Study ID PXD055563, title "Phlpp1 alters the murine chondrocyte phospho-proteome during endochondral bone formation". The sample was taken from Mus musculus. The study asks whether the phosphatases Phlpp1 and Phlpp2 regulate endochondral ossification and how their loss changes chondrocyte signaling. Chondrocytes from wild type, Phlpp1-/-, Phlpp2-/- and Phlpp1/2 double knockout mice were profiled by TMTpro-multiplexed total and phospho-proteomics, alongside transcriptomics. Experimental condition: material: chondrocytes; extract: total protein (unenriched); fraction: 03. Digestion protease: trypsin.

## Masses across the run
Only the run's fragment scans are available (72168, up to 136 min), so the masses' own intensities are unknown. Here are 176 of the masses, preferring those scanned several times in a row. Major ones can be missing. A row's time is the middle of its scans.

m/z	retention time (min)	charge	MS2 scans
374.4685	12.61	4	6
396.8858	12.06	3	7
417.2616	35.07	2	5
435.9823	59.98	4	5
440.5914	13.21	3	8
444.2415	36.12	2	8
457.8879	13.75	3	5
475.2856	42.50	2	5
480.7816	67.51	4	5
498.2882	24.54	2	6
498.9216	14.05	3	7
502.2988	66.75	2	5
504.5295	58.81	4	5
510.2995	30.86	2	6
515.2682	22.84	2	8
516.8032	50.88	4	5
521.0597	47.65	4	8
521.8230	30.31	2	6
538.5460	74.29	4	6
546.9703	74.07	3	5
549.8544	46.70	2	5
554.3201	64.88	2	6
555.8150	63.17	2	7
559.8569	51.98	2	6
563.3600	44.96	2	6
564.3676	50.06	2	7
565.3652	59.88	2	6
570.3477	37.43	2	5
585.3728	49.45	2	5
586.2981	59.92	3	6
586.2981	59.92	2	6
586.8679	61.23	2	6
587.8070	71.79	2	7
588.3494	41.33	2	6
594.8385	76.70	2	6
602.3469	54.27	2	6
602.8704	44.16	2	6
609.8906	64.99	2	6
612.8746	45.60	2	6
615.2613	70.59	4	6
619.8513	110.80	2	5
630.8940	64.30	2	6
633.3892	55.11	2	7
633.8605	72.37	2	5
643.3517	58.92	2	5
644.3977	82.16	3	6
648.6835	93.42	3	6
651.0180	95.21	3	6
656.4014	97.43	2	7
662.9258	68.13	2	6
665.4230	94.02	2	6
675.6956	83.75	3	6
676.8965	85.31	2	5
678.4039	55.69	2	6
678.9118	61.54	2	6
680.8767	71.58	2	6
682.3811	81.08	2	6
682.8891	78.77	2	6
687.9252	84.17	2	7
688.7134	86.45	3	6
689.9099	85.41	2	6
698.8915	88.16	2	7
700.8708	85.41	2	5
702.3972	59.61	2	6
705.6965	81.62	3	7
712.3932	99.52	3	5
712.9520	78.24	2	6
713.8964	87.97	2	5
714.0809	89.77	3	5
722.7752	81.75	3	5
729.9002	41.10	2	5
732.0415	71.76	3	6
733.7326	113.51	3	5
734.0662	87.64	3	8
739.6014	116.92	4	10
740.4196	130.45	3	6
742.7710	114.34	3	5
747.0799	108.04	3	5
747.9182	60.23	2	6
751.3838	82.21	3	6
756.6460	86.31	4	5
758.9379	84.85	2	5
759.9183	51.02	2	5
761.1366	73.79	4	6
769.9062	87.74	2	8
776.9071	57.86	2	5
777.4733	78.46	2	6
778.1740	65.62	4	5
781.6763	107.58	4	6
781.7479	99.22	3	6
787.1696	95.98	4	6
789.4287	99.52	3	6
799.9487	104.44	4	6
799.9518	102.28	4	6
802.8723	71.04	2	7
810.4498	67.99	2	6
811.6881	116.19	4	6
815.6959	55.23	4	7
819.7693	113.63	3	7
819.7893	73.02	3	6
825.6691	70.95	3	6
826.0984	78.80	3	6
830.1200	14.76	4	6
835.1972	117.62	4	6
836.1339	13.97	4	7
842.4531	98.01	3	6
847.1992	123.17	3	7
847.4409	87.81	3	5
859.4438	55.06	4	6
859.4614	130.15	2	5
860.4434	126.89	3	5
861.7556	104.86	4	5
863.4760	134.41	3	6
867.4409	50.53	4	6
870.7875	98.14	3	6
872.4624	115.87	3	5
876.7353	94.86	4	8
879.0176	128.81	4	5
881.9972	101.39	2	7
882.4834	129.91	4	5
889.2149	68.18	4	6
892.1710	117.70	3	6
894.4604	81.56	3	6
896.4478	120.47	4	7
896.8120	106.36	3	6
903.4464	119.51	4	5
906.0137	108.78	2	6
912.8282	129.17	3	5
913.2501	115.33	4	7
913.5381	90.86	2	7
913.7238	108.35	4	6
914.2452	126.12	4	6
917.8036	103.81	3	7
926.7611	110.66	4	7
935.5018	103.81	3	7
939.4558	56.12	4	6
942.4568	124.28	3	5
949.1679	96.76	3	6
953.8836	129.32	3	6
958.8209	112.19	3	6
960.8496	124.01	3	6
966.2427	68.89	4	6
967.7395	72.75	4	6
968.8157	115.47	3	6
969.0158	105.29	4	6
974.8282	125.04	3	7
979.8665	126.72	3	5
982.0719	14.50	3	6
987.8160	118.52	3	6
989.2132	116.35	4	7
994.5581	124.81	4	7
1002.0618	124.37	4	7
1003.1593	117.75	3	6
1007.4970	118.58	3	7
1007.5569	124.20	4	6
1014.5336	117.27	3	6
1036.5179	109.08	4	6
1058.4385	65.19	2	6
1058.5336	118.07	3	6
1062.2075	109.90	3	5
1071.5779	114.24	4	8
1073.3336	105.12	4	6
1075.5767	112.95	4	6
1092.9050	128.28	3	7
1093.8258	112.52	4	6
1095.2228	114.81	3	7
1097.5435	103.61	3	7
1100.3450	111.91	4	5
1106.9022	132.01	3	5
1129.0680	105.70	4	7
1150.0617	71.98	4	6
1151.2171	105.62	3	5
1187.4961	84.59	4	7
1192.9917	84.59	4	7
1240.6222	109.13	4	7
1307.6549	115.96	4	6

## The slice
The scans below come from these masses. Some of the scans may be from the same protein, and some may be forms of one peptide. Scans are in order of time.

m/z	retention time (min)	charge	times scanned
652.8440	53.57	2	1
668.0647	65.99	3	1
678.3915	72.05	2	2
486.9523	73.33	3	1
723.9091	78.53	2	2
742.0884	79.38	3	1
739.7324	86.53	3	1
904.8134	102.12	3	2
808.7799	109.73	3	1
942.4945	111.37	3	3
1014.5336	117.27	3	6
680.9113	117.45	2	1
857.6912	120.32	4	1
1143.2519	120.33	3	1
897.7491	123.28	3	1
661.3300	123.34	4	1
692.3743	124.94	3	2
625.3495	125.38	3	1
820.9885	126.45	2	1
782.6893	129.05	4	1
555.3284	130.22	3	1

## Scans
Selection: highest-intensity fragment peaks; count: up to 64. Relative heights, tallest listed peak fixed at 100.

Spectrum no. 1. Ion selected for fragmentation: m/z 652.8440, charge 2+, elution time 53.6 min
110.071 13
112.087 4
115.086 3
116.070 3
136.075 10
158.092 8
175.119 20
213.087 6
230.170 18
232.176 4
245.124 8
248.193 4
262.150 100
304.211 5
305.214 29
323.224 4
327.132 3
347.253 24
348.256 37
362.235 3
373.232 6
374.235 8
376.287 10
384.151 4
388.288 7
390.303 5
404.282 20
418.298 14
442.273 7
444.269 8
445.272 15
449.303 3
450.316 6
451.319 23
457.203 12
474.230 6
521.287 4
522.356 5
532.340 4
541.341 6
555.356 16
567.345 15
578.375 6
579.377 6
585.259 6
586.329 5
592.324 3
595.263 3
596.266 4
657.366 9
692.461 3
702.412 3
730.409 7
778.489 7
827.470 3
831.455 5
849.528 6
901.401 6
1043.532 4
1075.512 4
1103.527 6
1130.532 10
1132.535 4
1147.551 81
Rank 1: [TMTpro]-VYYTPDSR
ID confidence: firm, 99%
Peak annotations: y2 = 262.150, cleaved tag = 305.214, y1 = 175.119, b1 = 404.282, b2 = 567.345, y4-17 = 457.203, immonium Y = 136.075, a1 = 376.287, y2-17 = 245.124, y1-17 = 158.092, b3 = 730.409, y4 = 474.230, y7 = 901.401, b4 = 831.455, immonium R-17 = 112.087, b6 = 1043.532, a3 = 702.412

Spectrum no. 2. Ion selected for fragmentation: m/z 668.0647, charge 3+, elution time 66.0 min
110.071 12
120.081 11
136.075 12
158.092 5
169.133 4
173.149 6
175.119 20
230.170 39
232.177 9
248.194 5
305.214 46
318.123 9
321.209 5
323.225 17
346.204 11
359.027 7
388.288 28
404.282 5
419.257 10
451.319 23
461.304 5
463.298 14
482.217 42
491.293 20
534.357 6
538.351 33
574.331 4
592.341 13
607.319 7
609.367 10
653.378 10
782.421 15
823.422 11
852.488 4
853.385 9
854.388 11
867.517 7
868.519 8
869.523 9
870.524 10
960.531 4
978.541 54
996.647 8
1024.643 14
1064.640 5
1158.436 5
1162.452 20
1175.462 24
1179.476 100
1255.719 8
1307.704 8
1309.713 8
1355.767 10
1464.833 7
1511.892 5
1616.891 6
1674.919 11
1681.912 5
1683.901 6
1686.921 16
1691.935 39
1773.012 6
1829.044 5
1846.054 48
Rank 1: [TMTpro]-WTK[TMTpro]PVEDSK[TMTpro]
ID confidence: firm, 99%
Peak annotations: y6 = 978.541, cleaved tag = 305.214, y2 = 538.351, y1 = 451.319, b1 = 491.293, y4 = 782.421, b3 = 1024.643, a1 = 463.298, b2 = 592.341, y3 = 653.378, a3 = 996.647, b7 = 1464.833, y8 = 1511.892, b2-18 = 574.331, y6-18 = 960.531

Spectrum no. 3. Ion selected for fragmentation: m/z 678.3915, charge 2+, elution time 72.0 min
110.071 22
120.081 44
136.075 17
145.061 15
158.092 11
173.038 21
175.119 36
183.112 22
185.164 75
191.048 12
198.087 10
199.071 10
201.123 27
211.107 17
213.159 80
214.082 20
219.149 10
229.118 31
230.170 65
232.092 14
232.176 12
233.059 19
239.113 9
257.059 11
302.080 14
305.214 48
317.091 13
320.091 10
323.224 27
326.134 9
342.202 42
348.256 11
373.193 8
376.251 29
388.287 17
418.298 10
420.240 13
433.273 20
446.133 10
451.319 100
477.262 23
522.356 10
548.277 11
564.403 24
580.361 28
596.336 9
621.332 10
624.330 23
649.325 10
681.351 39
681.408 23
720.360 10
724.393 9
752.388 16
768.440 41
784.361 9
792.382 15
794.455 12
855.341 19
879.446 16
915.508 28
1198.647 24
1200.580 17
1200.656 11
Rank 1: LVEVFSTEK[TMTpro]
ID confidence: firm, 99%
Peak annotations: y1 = 451.319, b2 = 213.159, a2 = 185.164, cleaved tag = 305.214, immonium F = 120.081, b3 = 342.202, y4 = 768.440, y2 = 580.361, y5 = 915.508, y3 = 681.408

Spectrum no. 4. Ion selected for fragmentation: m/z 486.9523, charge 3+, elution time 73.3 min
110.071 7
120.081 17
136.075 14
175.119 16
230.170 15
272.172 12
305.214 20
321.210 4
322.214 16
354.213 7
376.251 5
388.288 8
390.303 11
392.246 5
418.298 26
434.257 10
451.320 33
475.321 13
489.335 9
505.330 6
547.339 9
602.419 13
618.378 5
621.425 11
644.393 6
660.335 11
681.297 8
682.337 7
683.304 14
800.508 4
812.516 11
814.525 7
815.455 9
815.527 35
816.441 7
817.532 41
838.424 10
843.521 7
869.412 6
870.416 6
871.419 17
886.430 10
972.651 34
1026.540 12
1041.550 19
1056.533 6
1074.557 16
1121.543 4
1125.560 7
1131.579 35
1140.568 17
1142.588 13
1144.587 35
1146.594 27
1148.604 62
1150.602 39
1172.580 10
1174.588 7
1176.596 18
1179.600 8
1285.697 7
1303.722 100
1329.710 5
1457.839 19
Rank 1: [TMTpro]-LPEGDLGK[TMTpro] and a sodium ion in place of a proton (+21.982 Da), position not fixed by the fragments
ID confidence: speculative, 35%
Peak annotations: y1 = 451.320, b1 = 418.298, cleaved tag = 305.214, y7 = 1041.550, y3 = 621.425, a1 = 390.303, b5 = 838.424, y5 = 815.455, b3 = 644.393

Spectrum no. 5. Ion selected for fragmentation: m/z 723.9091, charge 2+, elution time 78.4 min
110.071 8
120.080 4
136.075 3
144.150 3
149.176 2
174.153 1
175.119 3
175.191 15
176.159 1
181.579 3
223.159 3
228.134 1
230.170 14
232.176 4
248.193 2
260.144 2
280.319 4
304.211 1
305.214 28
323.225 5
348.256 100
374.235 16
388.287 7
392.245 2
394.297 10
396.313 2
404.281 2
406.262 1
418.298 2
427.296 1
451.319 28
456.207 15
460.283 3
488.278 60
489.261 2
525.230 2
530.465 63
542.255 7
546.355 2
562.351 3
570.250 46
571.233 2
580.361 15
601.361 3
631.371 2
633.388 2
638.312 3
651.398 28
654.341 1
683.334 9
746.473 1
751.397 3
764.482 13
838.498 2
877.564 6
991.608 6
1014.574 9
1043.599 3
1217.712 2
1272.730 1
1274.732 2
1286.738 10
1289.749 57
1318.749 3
Rank 1: [TMTpro]-C[Trioxidation]NLLAEK[TMTpro]
ID confidence: good, 90%
Peak annotations: b2 = 570.250, cleaved tag = 305.214, y3 = 651.398, y1 = 451.319, y4-17(2+) = 374.235, b1 = 456.207, y2 = 580.361, y4 = 764.482, b3 = 683.334, a2 = 542.255, y6 = 991.608, y5 = 877.564, y2-18 = 562.351, y3-18 = 633.388, y4-18 = 746.473

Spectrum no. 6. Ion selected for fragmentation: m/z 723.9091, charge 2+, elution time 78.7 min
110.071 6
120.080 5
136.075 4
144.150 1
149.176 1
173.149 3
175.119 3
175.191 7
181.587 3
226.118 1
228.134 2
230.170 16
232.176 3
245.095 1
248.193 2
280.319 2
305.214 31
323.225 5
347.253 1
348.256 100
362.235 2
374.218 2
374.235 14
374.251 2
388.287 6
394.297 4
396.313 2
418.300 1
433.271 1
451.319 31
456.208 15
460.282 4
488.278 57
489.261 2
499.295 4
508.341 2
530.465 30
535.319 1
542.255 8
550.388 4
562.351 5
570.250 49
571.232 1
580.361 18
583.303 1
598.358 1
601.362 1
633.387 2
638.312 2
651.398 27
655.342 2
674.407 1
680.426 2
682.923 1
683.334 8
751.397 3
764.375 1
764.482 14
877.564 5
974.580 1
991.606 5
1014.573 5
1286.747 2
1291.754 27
The same precursor as scan 5 and at about the same time. Recurring here: scan 5's b2, b3, y1, y2, y3, y4, y5 and y6.
Rank 1: [TMTpro]-C[Trioxidation]NLLAEK[TMTpro]
ID confidence: good, 90%
Peak annotations: b2 = 570.250, cleaved tag = 305.214, y1 = 451.319, y3 = 651.398, y2 = 580.361, b1 = 456.208, y4 = 764.482, y4-17(2+) = 374.235, b3 = 683.334, a2 = 542.255, y5 = 877.564, y6 = 991.606, y2-18 = 562.351, a3 = 655.342, y3-18 = 633.387, y6-17 = 974.580

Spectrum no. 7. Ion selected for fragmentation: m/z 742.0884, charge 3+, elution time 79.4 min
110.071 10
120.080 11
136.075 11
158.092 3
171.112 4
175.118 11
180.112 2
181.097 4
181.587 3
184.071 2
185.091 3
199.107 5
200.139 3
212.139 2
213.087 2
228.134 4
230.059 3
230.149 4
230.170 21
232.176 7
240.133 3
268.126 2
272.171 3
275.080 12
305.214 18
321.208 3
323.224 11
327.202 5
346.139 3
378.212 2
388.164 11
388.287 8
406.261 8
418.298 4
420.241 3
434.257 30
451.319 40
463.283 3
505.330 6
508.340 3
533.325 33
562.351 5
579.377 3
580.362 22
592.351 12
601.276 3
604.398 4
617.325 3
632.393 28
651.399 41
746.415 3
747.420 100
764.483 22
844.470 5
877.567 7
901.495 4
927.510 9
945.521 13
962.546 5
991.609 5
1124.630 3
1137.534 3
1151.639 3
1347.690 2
Against scan 5, the neutral mass is about 777.44 Da heavier. Recurring here: scan 5's y1, y2, y3, y4, y5 and y6. Moved by the same mass: scan 5's b2 to 1347.690 (b9 here).
Rank 1: EVVDPTK[TMTpro]C[Carbamidomethyl]NLLAEK[TMTpro]
ID confidence: firm, 99%
Peak annotations: y3 = 651.399, y1 = 451.319, y2 = 580.362, y4 = 764.483, cleaved tag = 305.214, internal-C[Carbamidomethyl]NL = 388.164, y5 = 877.567, y6 = 991.609, y2-18 = 562.351, b8(2+) = 617.325, y7 = 1151.639, b9 = 1347.690

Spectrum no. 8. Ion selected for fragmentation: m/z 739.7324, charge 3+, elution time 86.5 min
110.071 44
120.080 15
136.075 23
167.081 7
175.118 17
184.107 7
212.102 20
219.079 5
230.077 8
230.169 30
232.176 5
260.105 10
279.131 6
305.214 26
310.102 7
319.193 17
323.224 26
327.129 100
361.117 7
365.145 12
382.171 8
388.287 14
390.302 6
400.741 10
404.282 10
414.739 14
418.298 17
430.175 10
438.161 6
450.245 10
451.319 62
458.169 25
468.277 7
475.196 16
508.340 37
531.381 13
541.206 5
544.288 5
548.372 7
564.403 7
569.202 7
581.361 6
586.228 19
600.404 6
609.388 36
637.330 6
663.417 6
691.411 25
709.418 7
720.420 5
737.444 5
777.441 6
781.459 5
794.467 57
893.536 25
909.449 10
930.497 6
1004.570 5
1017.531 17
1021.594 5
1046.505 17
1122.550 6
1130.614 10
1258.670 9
Rank 1: [TMTpro]-ILC[Carbamidomethyl]HMQLSSAQVEQLR
ID confidence: firm, 99%
Peak annotations: immonium H = 110.071, cleaved tag = 305.214, b3 = 691.411, y1 = 175.118, b1 = 418.298, y9 = 1017.531, b4(2+) = 414.739, b2 = 531.381, y10 = 1130.614, y11 = 1258.670, a1 = 390.302, a3 = 663.417, y8 = 930.497, b6(2+) = 544.288

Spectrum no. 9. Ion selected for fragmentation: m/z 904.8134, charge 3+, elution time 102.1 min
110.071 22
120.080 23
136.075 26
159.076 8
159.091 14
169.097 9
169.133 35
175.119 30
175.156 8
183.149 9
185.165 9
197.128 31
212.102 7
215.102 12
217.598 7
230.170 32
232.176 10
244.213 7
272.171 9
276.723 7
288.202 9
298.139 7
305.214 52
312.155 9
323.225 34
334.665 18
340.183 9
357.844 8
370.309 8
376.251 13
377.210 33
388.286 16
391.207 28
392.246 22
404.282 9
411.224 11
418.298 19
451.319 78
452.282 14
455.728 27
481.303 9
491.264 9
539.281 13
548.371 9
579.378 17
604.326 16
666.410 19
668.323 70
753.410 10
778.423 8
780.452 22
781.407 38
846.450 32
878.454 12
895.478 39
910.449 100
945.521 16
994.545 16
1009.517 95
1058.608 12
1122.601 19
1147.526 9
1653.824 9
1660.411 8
Rank 1: [TMTpro]-SM[Oxidation]EIEVLVDADPVVDNSQK[TMTpro]
ID confidence: firm, 99%
Peak annotations: b5 = 910.449, b6 = 1009.517, y1 = 451.319, b3 = 668.323, cleaved tag = 305.214, y5 = 895.478, b4 = 781.407, internal-PV-28 = 169.133, b5-64 = 846.450, internal-PV = 197.128, b1 = 392.246, y4 = 780.452, b7 = 1122.601, y3 = 666.410, y2 = 579.378, b3-64 = 604.326, b6-64 = 945.521, y6 = 994.545, b2 = 539.281, b7-64 = 1058.608, internal-VD = 215.102, y5-17 = 878.454, internal-DPVV = 411.224, a4 = 753.410, internal-DPV = 312.155

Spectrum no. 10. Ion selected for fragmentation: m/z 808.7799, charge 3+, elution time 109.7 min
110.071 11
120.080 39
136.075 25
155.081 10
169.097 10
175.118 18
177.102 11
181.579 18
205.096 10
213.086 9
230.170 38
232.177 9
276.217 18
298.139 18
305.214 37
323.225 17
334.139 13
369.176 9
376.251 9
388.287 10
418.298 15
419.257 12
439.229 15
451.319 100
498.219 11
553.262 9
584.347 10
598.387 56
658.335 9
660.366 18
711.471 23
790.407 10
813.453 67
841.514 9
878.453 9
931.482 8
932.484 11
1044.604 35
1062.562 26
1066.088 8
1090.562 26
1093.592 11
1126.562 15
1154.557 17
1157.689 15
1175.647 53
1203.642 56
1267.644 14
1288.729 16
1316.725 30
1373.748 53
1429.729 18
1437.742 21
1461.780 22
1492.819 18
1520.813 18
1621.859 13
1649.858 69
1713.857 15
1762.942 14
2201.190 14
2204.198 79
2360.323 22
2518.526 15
Rank 1: [TMTpro]-M[Oxidation]GRPDNYIIGFELFK[TMTpro]
ID confidence: firm, 99%
Peak annotations: y1 = 451.319, b12-64 = 1649.858, b5-64 = 813.453, y2 = 598.387, b8-64 = 1203.642, b10-64 = 1373.748, immonium F = 120.080, cleaved tag = 305.214, y6 = 1044.604, b9-64 = 1316.725, b7-64 = 1090.562, immonium Y = 136.075, y3 = 711.471, b10 = 1437.742, b11-64 = 1520.813, b7 = 1154.557, b12 = 1713.857, a7 = 1126.562, y7 = 1157.689, b5(2+) = 439.229, b13-64 = 1762.942, b8 = 1267.644, internal-GFE = 334.139

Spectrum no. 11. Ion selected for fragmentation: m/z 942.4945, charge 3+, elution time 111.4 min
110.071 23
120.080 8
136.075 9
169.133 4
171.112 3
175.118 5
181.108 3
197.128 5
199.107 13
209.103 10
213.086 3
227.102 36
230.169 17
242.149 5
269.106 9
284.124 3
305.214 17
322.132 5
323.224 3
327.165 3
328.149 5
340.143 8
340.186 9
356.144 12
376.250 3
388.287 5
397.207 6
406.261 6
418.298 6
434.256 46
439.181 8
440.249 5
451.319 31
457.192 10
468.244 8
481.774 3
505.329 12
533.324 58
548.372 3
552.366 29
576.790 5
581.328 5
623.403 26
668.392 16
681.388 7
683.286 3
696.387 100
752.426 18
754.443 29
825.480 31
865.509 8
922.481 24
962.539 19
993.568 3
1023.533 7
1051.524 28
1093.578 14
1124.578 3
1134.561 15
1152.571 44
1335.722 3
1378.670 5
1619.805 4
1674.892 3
Rank 1: [TMTpro]-EVYPEETPELGAIMHAMATK[TMTpro]
ID confidence: firm, 99%
Peak annotations: b3 = 696.387, b2 = 533.324, b1 = 434.256, b7 = 1152.571, internal-PE = 227.102, y1 = 451.319, y5 = 825.480, y4 = 754.443, y2 = 552.366, b6 = 1051.524, y3 = 623.403, b5 = 922.481, immonium H = 110.071, y6 = 962.539, cleaved tag = 305.214, a3 = 668.392, b7-18 = 1134.561, y7 = 1093.578, internal-TP = 199.107, internal-PEE = 356.144, a2 = 505.329, internal-HA = 209.103, internal-PEET = 457.192, internal-MH = 269.106, internal-PEL = 340.186, immonium Y = 136.075, internal-MHA = 340.143, internal-PELGA = 468.244, a6 = 1023.533, a1 = 406.261, internal-PELG = 397.207, internal-LGA = 242.149, b9 = 1378.670, internal-PELGAI = 581.328, internal-ETP = 328.149, b12 = 1619.805, internal-LG = 171.112, y6(2+) = 481.774, internal-PEETPE = 683.286, a7 = 1124.578, internal-HA-28 = 181.108

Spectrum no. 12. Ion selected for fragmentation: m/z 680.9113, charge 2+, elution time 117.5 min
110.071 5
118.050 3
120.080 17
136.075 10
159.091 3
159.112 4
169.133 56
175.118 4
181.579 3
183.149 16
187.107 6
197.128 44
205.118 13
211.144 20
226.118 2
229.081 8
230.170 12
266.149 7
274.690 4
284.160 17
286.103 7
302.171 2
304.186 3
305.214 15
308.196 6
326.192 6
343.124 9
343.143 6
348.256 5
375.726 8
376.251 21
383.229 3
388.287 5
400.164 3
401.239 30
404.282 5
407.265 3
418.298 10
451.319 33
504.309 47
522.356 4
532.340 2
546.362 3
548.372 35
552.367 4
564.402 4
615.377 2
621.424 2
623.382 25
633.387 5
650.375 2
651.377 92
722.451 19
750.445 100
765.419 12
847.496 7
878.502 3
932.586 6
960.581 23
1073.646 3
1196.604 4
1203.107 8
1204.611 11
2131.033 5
Rank 1: [TMTpro]-AQFVPLPVSV
ID confidence: firm, 99%
Peak annotations: b4 = 750.445, b3 = 651.377, internal-VP-28 = 169.133, b2 = 504.309, internal-VP = 197.128, y4 = 401.239, a3 = 623.382, b6 = 960.581, b1 = 376.251, internal-PL = 211.144, a4 = 722.451, internal-PVS = 284.160, immonium F = 120.080, internal-PL-28 = 183.149, cleaved tag = 305.214, y2 = 205.118, internal-PVS-18 = 266.149, b5 = 847.496, y2-18 = 187.107, a6 = 932.586, internal-PLP = 308.196, a1 = 348.256, y3 = 304.186, internal-VPLP = 407.265, y4-18 = 383.229

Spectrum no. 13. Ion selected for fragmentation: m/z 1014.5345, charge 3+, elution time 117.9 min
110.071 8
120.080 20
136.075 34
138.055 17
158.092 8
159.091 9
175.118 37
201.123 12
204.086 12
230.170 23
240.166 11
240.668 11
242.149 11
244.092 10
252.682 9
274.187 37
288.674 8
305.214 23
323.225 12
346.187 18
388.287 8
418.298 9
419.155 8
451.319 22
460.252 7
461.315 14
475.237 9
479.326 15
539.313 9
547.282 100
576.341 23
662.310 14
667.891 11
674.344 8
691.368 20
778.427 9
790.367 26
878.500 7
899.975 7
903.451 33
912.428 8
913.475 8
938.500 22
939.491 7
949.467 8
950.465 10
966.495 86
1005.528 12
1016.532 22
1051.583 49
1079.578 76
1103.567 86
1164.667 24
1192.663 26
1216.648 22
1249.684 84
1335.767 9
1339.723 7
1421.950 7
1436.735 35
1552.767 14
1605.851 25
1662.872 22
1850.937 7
Rank 1: [TMTpro]-RN[Deamidated]DFQLIGIQDGYLSLLQDSGEVR
ID confidence: firm, 99%
Peak annotations: y5 = 547.282, y10 = 1103.567, b5 = 966.495, b8 = 1249.684, b6 = 1079.578, a6 = 1051.583, y2 = 274.187, y1 = 175.118, y13 = 1436.735, immonium Y = 136.075, y8 = 903.451, y7 = 790.367, b7 = 1192.663, b11 = 1605.851, a7 = 1164.667, b2 = 576.341, cleaved tag = 305.214, y9 = 1016.532, b12 = 1662.872, y11 = 1216.648, a5 = 938.500, immonium F = 120.080, b3 = 691.368, b3(2+) = 346.187, b1 = 461.315, y6 = 662.310, internal-LS = 201.123, internal-QL = 242.149, internal-QD = 244.092, b5-17 13C = 950.465, b5-17(2+) = 475.237, b5-17 = 949.467, b2(2+) = 288.674, b3-17 = 674.344, y1-17 = 158.092, b13(2+) = 913.475, y4 = 460.252

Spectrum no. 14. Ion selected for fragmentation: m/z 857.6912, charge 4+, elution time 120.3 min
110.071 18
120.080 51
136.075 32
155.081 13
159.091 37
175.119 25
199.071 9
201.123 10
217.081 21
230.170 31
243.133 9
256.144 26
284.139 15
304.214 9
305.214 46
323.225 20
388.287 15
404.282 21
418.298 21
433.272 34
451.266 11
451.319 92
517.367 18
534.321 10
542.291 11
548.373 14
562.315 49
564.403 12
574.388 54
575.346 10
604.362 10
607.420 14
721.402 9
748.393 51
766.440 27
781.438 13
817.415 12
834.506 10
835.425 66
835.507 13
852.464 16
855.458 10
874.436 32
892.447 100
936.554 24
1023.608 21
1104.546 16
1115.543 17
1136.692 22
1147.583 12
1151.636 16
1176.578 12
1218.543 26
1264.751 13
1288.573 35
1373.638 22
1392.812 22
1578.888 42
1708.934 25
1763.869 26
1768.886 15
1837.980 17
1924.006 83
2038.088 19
Rank 1: [TMTpro]-QEWSGPWSEISEEWQQLTVTDRK[TMTpro]
ID confidence: firm, 99%
Peak annotations: b5 = 892.447, y1 = 451.319, y13 = 1924.006, b4 = 835.425, b3 = 748.393, b2 = 562.315, cleaved tag = 305.214, y10 = 1578.888, immonium W = 159.091, b1 = 433.272, b5-18 = 874.436, internal-PW-28 = 256.144, y9 = 1392.812, y7 = 1136.692, b9-18 = 1373.638, internal-SE = 217.081, y6 = 1023.608, internal-PW = 284.139, y2 = 607.420, y8 = 1264.751, y10-17(2+) = 781.438, internal-GP = 155.081, b4-18 = 817.415, a2 = 534.321, internal-IS = 201.123, internal-SE-18 = 199.071, internal-EI = 243.133, y2(2+) = 304.214

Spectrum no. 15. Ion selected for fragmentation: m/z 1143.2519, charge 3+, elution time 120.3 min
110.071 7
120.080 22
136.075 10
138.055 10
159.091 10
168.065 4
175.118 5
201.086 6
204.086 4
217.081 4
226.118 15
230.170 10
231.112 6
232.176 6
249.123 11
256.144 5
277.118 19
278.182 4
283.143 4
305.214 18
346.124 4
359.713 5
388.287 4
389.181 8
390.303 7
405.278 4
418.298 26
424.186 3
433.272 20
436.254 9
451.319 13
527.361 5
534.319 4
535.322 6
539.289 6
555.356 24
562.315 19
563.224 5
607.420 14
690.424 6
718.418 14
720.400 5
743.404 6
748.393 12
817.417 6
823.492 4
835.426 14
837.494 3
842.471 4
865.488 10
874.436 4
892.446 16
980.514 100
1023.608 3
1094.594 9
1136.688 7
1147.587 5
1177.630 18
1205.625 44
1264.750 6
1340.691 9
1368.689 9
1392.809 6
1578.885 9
The same neutral mass as scan 14, in a different charge state and at about the same time. Recurring here: scan 14's b5, y1, y2, y6, y7, y8, y9 and y10.
Rank 1: [TMTpro]-QEWSGPWSEISEEWQQLTVTDRK[TMTpro]
ID confidence: firm, 99%
Peak annotations: b1 = 433.272, b2 = 562.315, cleaved tag = 305.214, b5 = 892.446, b4 = 835.426, y2 = 607.420, y1 = 451.319, b3 = 748.393, immonium W = 159.091, y10 = 1578.885, y7 = 1136.688, y9 = 1392.809, y8 = 1264.750, b4-18 = 817.417, a3 = 720.400, a1 = 405.278, y4 = 823.492, a2 = 534.319, b5-18 = 874.436, internal-SEE = 346.124, y6 = 1023.608

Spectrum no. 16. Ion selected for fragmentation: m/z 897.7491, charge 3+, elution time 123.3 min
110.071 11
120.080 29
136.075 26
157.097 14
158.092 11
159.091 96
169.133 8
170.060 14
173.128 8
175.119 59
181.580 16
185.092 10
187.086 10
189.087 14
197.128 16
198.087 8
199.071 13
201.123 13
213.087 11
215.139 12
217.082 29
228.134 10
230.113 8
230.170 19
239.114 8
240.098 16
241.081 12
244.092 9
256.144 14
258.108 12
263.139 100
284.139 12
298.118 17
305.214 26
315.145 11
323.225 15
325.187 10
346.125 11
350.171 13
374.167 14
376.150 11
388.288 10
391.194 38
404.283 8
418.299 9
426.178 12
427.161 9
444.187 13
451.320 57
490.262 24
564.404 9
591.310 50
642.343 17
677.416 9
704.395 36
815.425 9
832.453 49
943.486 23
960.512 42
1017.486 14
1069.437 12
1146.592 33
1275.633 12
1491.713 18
Rank 1: QEWSGPWSEISEEWQQLTVTDR
ID confidence: firm, 99%
Peak annotations: immonium W = 159.091, y1 = 175.119, y5 = 591.310, y7 = 832.453, y8 = 960.512, y3 = 391.194, y6 = 704.395, y9 = 1146.592, internal-SE = 217.082, y4 = 490.262, y8-17 = 943.486, y12 = 1491.713, internal-LT-18 = 197.128, b2-18 = 240.098, internal-SE-28 = 189.087, y3-17 = 374.167, internal-PW-28 = 256.144, internal-SE-18 = 199.071, b3 = 444.187, internal-IS = 201.123, internal-PW = 284.139, b3-18 = 426.178, b9-18 = 1069.437, y10 = 1275.633, b2 = 258.108, internal-LT = 215.139, b2-17 = 241.081, y1-17 = 158.092, internal-WQ = 315.145, internal-SEE = 346.125, y7-17 = 815.425, b3-17 = 427.161, a2 = 230.113, internal-IS-28 = 173.128

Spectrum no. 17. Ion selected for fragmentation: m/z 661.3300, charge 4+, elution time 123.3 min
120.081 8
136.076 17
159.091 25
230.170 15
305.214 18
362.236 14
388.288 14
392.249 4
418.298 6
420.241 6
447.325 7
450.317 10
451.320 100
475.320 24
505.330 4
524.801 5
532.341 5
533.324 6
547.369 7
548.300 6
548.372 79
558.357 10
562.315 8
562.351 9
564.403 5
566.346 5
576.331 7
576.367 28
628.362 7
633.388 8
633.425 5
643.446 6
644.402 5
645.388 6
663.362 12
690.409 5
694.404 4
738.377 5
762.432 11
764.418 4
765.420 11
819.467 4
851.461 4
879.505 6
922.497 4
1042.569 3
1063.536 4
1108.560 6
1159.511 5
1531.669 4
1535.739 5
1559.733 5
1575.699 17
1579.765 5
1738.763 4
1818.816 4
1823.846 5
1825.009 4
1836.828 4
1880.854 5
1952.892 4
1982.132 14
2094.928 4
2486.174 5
Rank 1: unassigned

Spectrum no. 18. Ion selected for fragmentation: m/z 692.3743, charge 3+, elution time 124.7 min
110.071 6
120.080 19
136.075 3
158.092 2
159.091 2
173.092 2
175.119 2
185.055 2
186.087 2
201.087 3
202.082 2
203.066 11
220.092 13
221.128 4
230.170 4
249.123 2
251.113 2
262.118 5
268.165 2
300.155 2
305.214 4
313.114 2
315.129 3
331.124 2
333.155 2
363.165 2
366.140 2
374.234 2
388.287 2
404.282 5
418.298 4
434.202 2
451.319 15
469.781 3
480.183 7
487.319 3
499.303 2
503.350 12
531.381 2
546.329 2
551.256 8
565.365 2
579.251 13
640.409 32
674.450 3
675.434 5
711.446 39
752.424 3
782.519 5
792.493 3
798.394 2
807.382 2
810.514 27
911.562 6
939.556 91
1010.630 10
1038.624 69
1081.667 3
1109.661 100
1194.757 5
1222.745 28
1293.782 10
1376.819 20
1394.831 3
Rank 1: [TMTpro]-VVHAVEVALATFNAESN
ID confidence: firm, 99%
Peak annotations: b8 = 1109.661, b6 = 939.556, b7 = 1038.624, b4 = 711.446, b3 = 640.409, b9 = 1222.745, b5 = 810.514, b11-18 = 1376.819, immonium F = 120.080, y2 = 220.092, b2 = 503.350, y2-17 = 203.066, a7 = 1010.630, b10 = 1293.782, a6 = 911.562, immonium H = 110.071, a9 = 1194.757, b1 = 404.282, a5 = 782.519, internal-FN = 262.118, cleaved tag = 305.214, internal-TF-28 = 221.128, a8 = 1081.667, internal-AE = 201.087, internal-NAE = 315.129, b11 = 1394.831, internal-TF = 249.123, internal-NA = 186.087, b8-18(2+) = 546.329, internal-AT = 173.092, internal-FNA = 333.155, internal-TFN = 363.165, y2-18 = 202.082, internal-ATFN = 434.202, y3-18 = 331.124, internal-NA-28 = 158.092, internal-AVE = 300.155

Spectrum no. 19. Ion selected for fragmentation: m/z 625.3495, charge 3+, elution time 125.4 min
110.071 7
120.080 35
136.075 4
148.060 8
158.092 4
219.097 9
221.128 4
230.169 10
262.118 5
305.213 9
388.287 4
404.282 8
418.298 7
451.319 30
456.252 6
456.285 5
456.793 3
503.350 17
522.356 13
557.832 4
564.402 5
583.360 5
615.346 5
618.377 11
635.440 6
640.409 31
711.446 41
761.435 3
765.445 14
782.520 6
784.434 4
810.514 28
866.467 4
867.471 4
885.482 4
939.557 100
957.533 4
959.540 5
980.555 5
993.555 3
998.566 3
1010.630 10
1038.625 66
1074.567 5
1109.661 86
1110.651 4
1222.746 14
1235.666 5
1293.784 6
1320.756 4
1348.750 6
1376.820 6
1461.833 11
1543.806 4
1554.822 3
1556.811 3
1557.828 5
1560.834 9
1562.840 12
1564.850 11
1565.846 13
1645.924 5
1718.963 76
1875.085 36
Compared with scan 18, this peptide measures about 201.07 Da lighter. Shared peaks include scan 18's b3, b4, b5, b6, b7, b8, b9 and b10.
Rank 1: [TMTpro]-VVHAVEVALATFNAE
ID confidence: firm, 99%
Peak annotations: b6 = 939.557, b8 = 1109.661, b7 = 1038.625, b4 = 711.446, immonium F = 120.080, b3 = 640.409, b5 = 810.514, b2 = 503.350, b9 = 1222.746, a7 = 1010.630, y2 = 219.097, cleaved tag = 305.213, b1 = 404.282, y1 = 148.060, immonium H = 110.071, b11-18 = 1376.820, a5 = 782.520, b10 = 1293.784, internal-FN = 262.118

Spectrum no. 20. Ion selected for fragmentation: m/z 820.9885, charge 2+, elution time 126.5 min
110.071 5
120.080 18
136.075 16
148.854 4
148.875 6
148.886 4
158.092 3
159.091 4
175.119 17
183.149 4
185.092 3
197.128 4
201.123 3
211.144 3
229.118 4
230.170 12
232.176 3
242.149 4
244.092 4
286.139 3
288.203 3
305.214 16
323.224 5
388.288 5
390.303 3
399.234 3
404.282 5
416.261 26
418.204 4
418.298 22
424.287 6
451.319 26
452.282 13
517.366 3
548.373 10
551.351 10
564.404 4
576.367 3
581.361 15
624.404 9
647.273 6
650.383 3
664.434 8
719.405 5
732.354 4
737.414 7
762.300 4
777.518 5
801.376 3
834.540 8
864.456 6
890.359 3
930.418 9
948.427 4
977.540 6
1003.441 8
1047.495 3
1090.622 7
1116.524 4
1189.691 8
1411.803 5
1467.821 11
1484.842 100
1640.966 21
Rank 1: [TMTpro]-FVLLGYLDQLR
ID confidence: firm, 99%
Peak annotations: y3 = 416.261, parent = 1640.966, immonium F = 120.080, y1 = 175.119, immonium Y = 136.075, cleaved tag = 305.214, b1 = 452.282, b2 = 551.351, y10 = 1189.691, b3 = 664.434, b5 = 834.540, y9 = 1090.622, y7 = 864.456, y8 = 977.540, a1 = 424.287, b4 = 777.518, y1-17 = 158.092, y2 = 288.203, y3-17 = 399.234

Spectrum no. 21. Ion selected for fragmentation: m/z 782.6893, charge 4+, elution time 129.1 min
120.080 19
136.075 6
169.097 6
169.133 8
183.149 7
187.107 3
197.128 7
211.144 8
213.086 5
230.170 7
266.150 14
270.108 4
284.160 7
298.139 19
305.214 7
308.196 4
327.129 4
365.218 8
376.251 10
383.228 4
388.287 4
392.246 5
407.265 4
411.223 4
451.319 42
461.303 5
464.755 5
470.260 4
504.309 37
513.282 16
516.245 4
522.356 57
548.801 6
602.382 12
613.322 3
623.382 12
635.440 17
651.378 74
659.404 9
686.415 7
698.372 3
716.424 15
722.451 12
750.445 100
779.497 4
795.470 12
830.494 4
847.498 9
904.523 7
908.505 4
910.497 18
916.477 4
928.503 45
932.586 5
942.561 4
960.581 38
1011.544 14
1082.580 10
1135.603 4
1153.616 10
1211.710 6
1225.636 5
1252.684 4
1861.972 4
Against scan 12, this peptide measures about 1766.92 Da heavier. The peaks in common include scan 12's b1, b2, b3, b4, b5 and b6.
Rank 1: [TMTpro]-AQFVPLPVSVSVEFAVAATDC[Carbamidomethyl]IAK[TMTpro]
ID confidence: firm, 99%
Peak annotations: b4 = 750.445, b3 = 651.378, y2 = 522.356, y1 = 451.319, b6 = 960.581, b2 = 504.309, immonium F = 120.080, y5 = 910.497, y3 = 635.440, y6 = 1011.544, internal-PVS-18 = 266.150, a4 = 722.451, y4 = 795.470, a3 = 623.382, b1 = 376.251, y7 = 1082.580, y8 = 1153.616, b5 = 847.498, internal-VP-28 = 169.133, internal-PL = 211.144, internal-PL-28 = 183.149, internal-PVS = 284.160, cleaved tag = 305.214, internal-VP = 197.128, internal-VS-18 = 169.097, a6 = 932.586, internal-PVSVS = 470.260, internal-VPLP = 407.265, internal-PLP = 308.196, internal-PVSV = 383.228, y8-18 = 1135.603, y9 = 1252.684, internal-VS = 187.107

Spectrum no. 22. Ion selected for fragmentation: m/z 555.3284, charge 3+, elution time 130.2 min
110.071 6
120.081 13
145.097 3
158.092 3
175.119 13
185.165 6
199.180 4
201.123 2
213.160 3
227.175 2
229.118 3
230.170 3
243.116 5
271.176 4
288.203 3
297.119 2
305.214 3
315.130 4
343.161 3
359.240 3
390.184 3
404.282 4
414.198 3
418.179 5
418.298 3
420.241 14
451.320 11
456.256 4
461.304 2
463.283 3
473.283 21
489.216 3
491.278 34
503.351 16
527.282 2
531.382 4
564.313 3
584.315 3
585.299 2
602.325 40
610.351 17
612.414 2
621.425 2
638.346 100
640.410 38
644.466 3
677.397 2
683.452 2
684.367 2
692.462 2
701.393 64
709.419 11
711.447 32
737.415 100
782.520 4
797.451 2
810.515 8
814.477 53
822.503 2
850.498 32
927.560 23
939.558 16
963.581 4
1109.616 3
Rank 1: [TMTpro]-DAFVILVENALR
ID confidence: firm, 99%
Peak annotations: b3 = 638.346, b4 = 737.415, y6 = 701.393, y7 = 814.477, y5 = 602.325, b2 = 491.278, b5 = 850.498, y8 = 927.560, y4 = 473.283, a3 = 610.351, b1 = 420.241, immonium F = 120.081, y1 = 175.119, a4 = 709.419, internal-VI-28 = 185.165, internal-IL-28 = 199.180, y4-17 = 456.256, y2-17 = 271.176, b6 = 963.581, internal-ENA = 315.130, y2 = 288.203, y3 = 359.240, a2 = 463.283, cleaved tag = 305.214, y1-17 = 158.092, internal-VENA = 414.198, internal-VEN = 343.161, y5-18 = 584.315, internal-VE = 229.118, internal-VI = 213.160, internal-IL = 227.175, a5 = 822.503, y5-17 = 585.299, y6-17 = 684.367, internal-ENA-18 = 297.119, y7-17 = 797.451, internal-VE-28 = 201.123

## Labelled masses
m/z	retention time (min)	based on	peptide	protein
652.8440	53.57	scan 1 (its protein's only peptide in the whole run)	[TMTpro]-VYYTPDSR	Ptprf (rests on one peptide)
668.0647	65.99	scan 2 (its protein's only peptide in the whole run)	[TMTpro]-WTK[TMTpro]PVEDSK[TMTpro]	Ndufv3 (rests on one peptide)
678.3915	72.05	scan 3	LVEVFSTEK[TMTpro]	Capn6
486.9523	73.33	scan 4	[TMTpro]-LPEGDLGK[TMTpro] plus a sodium ion in place of a proton (+21.982 Da), site not determined (only a guess)	Eif5a, if the peptide is right
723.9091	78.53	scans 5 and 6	[TMTpro]-C[Trioxidation]NLLAEK[TMTpro]	AHSG of Bos taurus, a contaminant
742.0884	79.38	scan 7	EVVDPTK[TMTpro]C[Carbamidomethyl]NLLAEK[TMTpro]	AHSG of Bos taurus, a contaminant
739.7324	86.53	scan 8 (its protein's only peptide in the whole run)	[TMTpro]-ILC[Carbamidomethyl]HMQLSSAQVEQLR	Tm9sf1 (rests on one peptide)
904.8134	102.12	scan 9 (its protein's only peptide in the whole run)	[TMTpro]-SM[Oxidation]EIEVLVDADPVVDNSQK[TMTpro]	Acot7 (rests on one peptide)
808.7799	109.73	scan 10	[TMTpro]-M[Oxidation]GRPDNYIIGFELFK[TMTpro]	Capn6
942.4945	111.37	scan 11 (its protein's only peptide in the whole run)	[TMTpro]-EVYPEETPELGAIMHAMATK[TMTpro]	Fam20b (rests on one peptide)
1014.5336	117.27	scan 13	[TMTpro]-RN[Deamidated]DFQLIGIQDGYLSLLQDSGEVR	Eif5a
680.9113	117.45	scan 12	[TMTpro]-AQFVPLPVSV	AHSG of Bos taurus, a contaminant
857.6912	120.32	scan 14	[TMTpro]-QEWSGPWSEISEEWQQLTVTDRK[TMTpro]	Capn6
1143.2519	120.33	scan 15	[TMTpro]-QEWSGPWSEISEEWQQLTVTDRK[TMTpro]	Capn6
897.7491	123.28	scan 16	QEWSGPWSEISEEWQQLTVTDR	Capn6
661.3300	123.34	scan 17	no label	-
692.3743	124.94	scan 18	[TMTpro]-VVHAVEVALATFNAESN	AHSG of Bos taurus, a contaminant
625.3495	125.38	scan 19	[TMTpro]-VVHAVEVALATFNAE	AHSG of Bos taurus, a contaminant
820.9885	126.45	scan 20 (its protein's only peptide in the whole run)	[TMTpro]-FVLLGYLDQLR	Dnajc16 (rests on one peptide)
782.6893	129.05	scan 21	[TMTpro]-AQFVPLPVSVSVEFAVAATDC[Carbamidomethyl]IAK[TMTpro]	AHSG of Bos taurus, a contaminant
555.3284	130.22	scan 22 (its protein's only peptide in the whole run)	[TMTpro]-DAFVILVENALR	Slc44a1 (rests on one peptide)

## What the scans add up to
- Scans 3, 10, 14, 15 and 16: 4 peptides of Calpain-6 (Capn6, O35646). These scans cover residues 268-276, 289-311 and 413-427 of its 641 residues.
- Scans 5, 6, 7, 12, 18, 19 and 21: 6 peptides of Alpha-2-HS-glycoprotein (AHSG, P12763, Bos taurus), a common contaminant. These scans cover residues 160-176 and 188-225 of its 359 residues.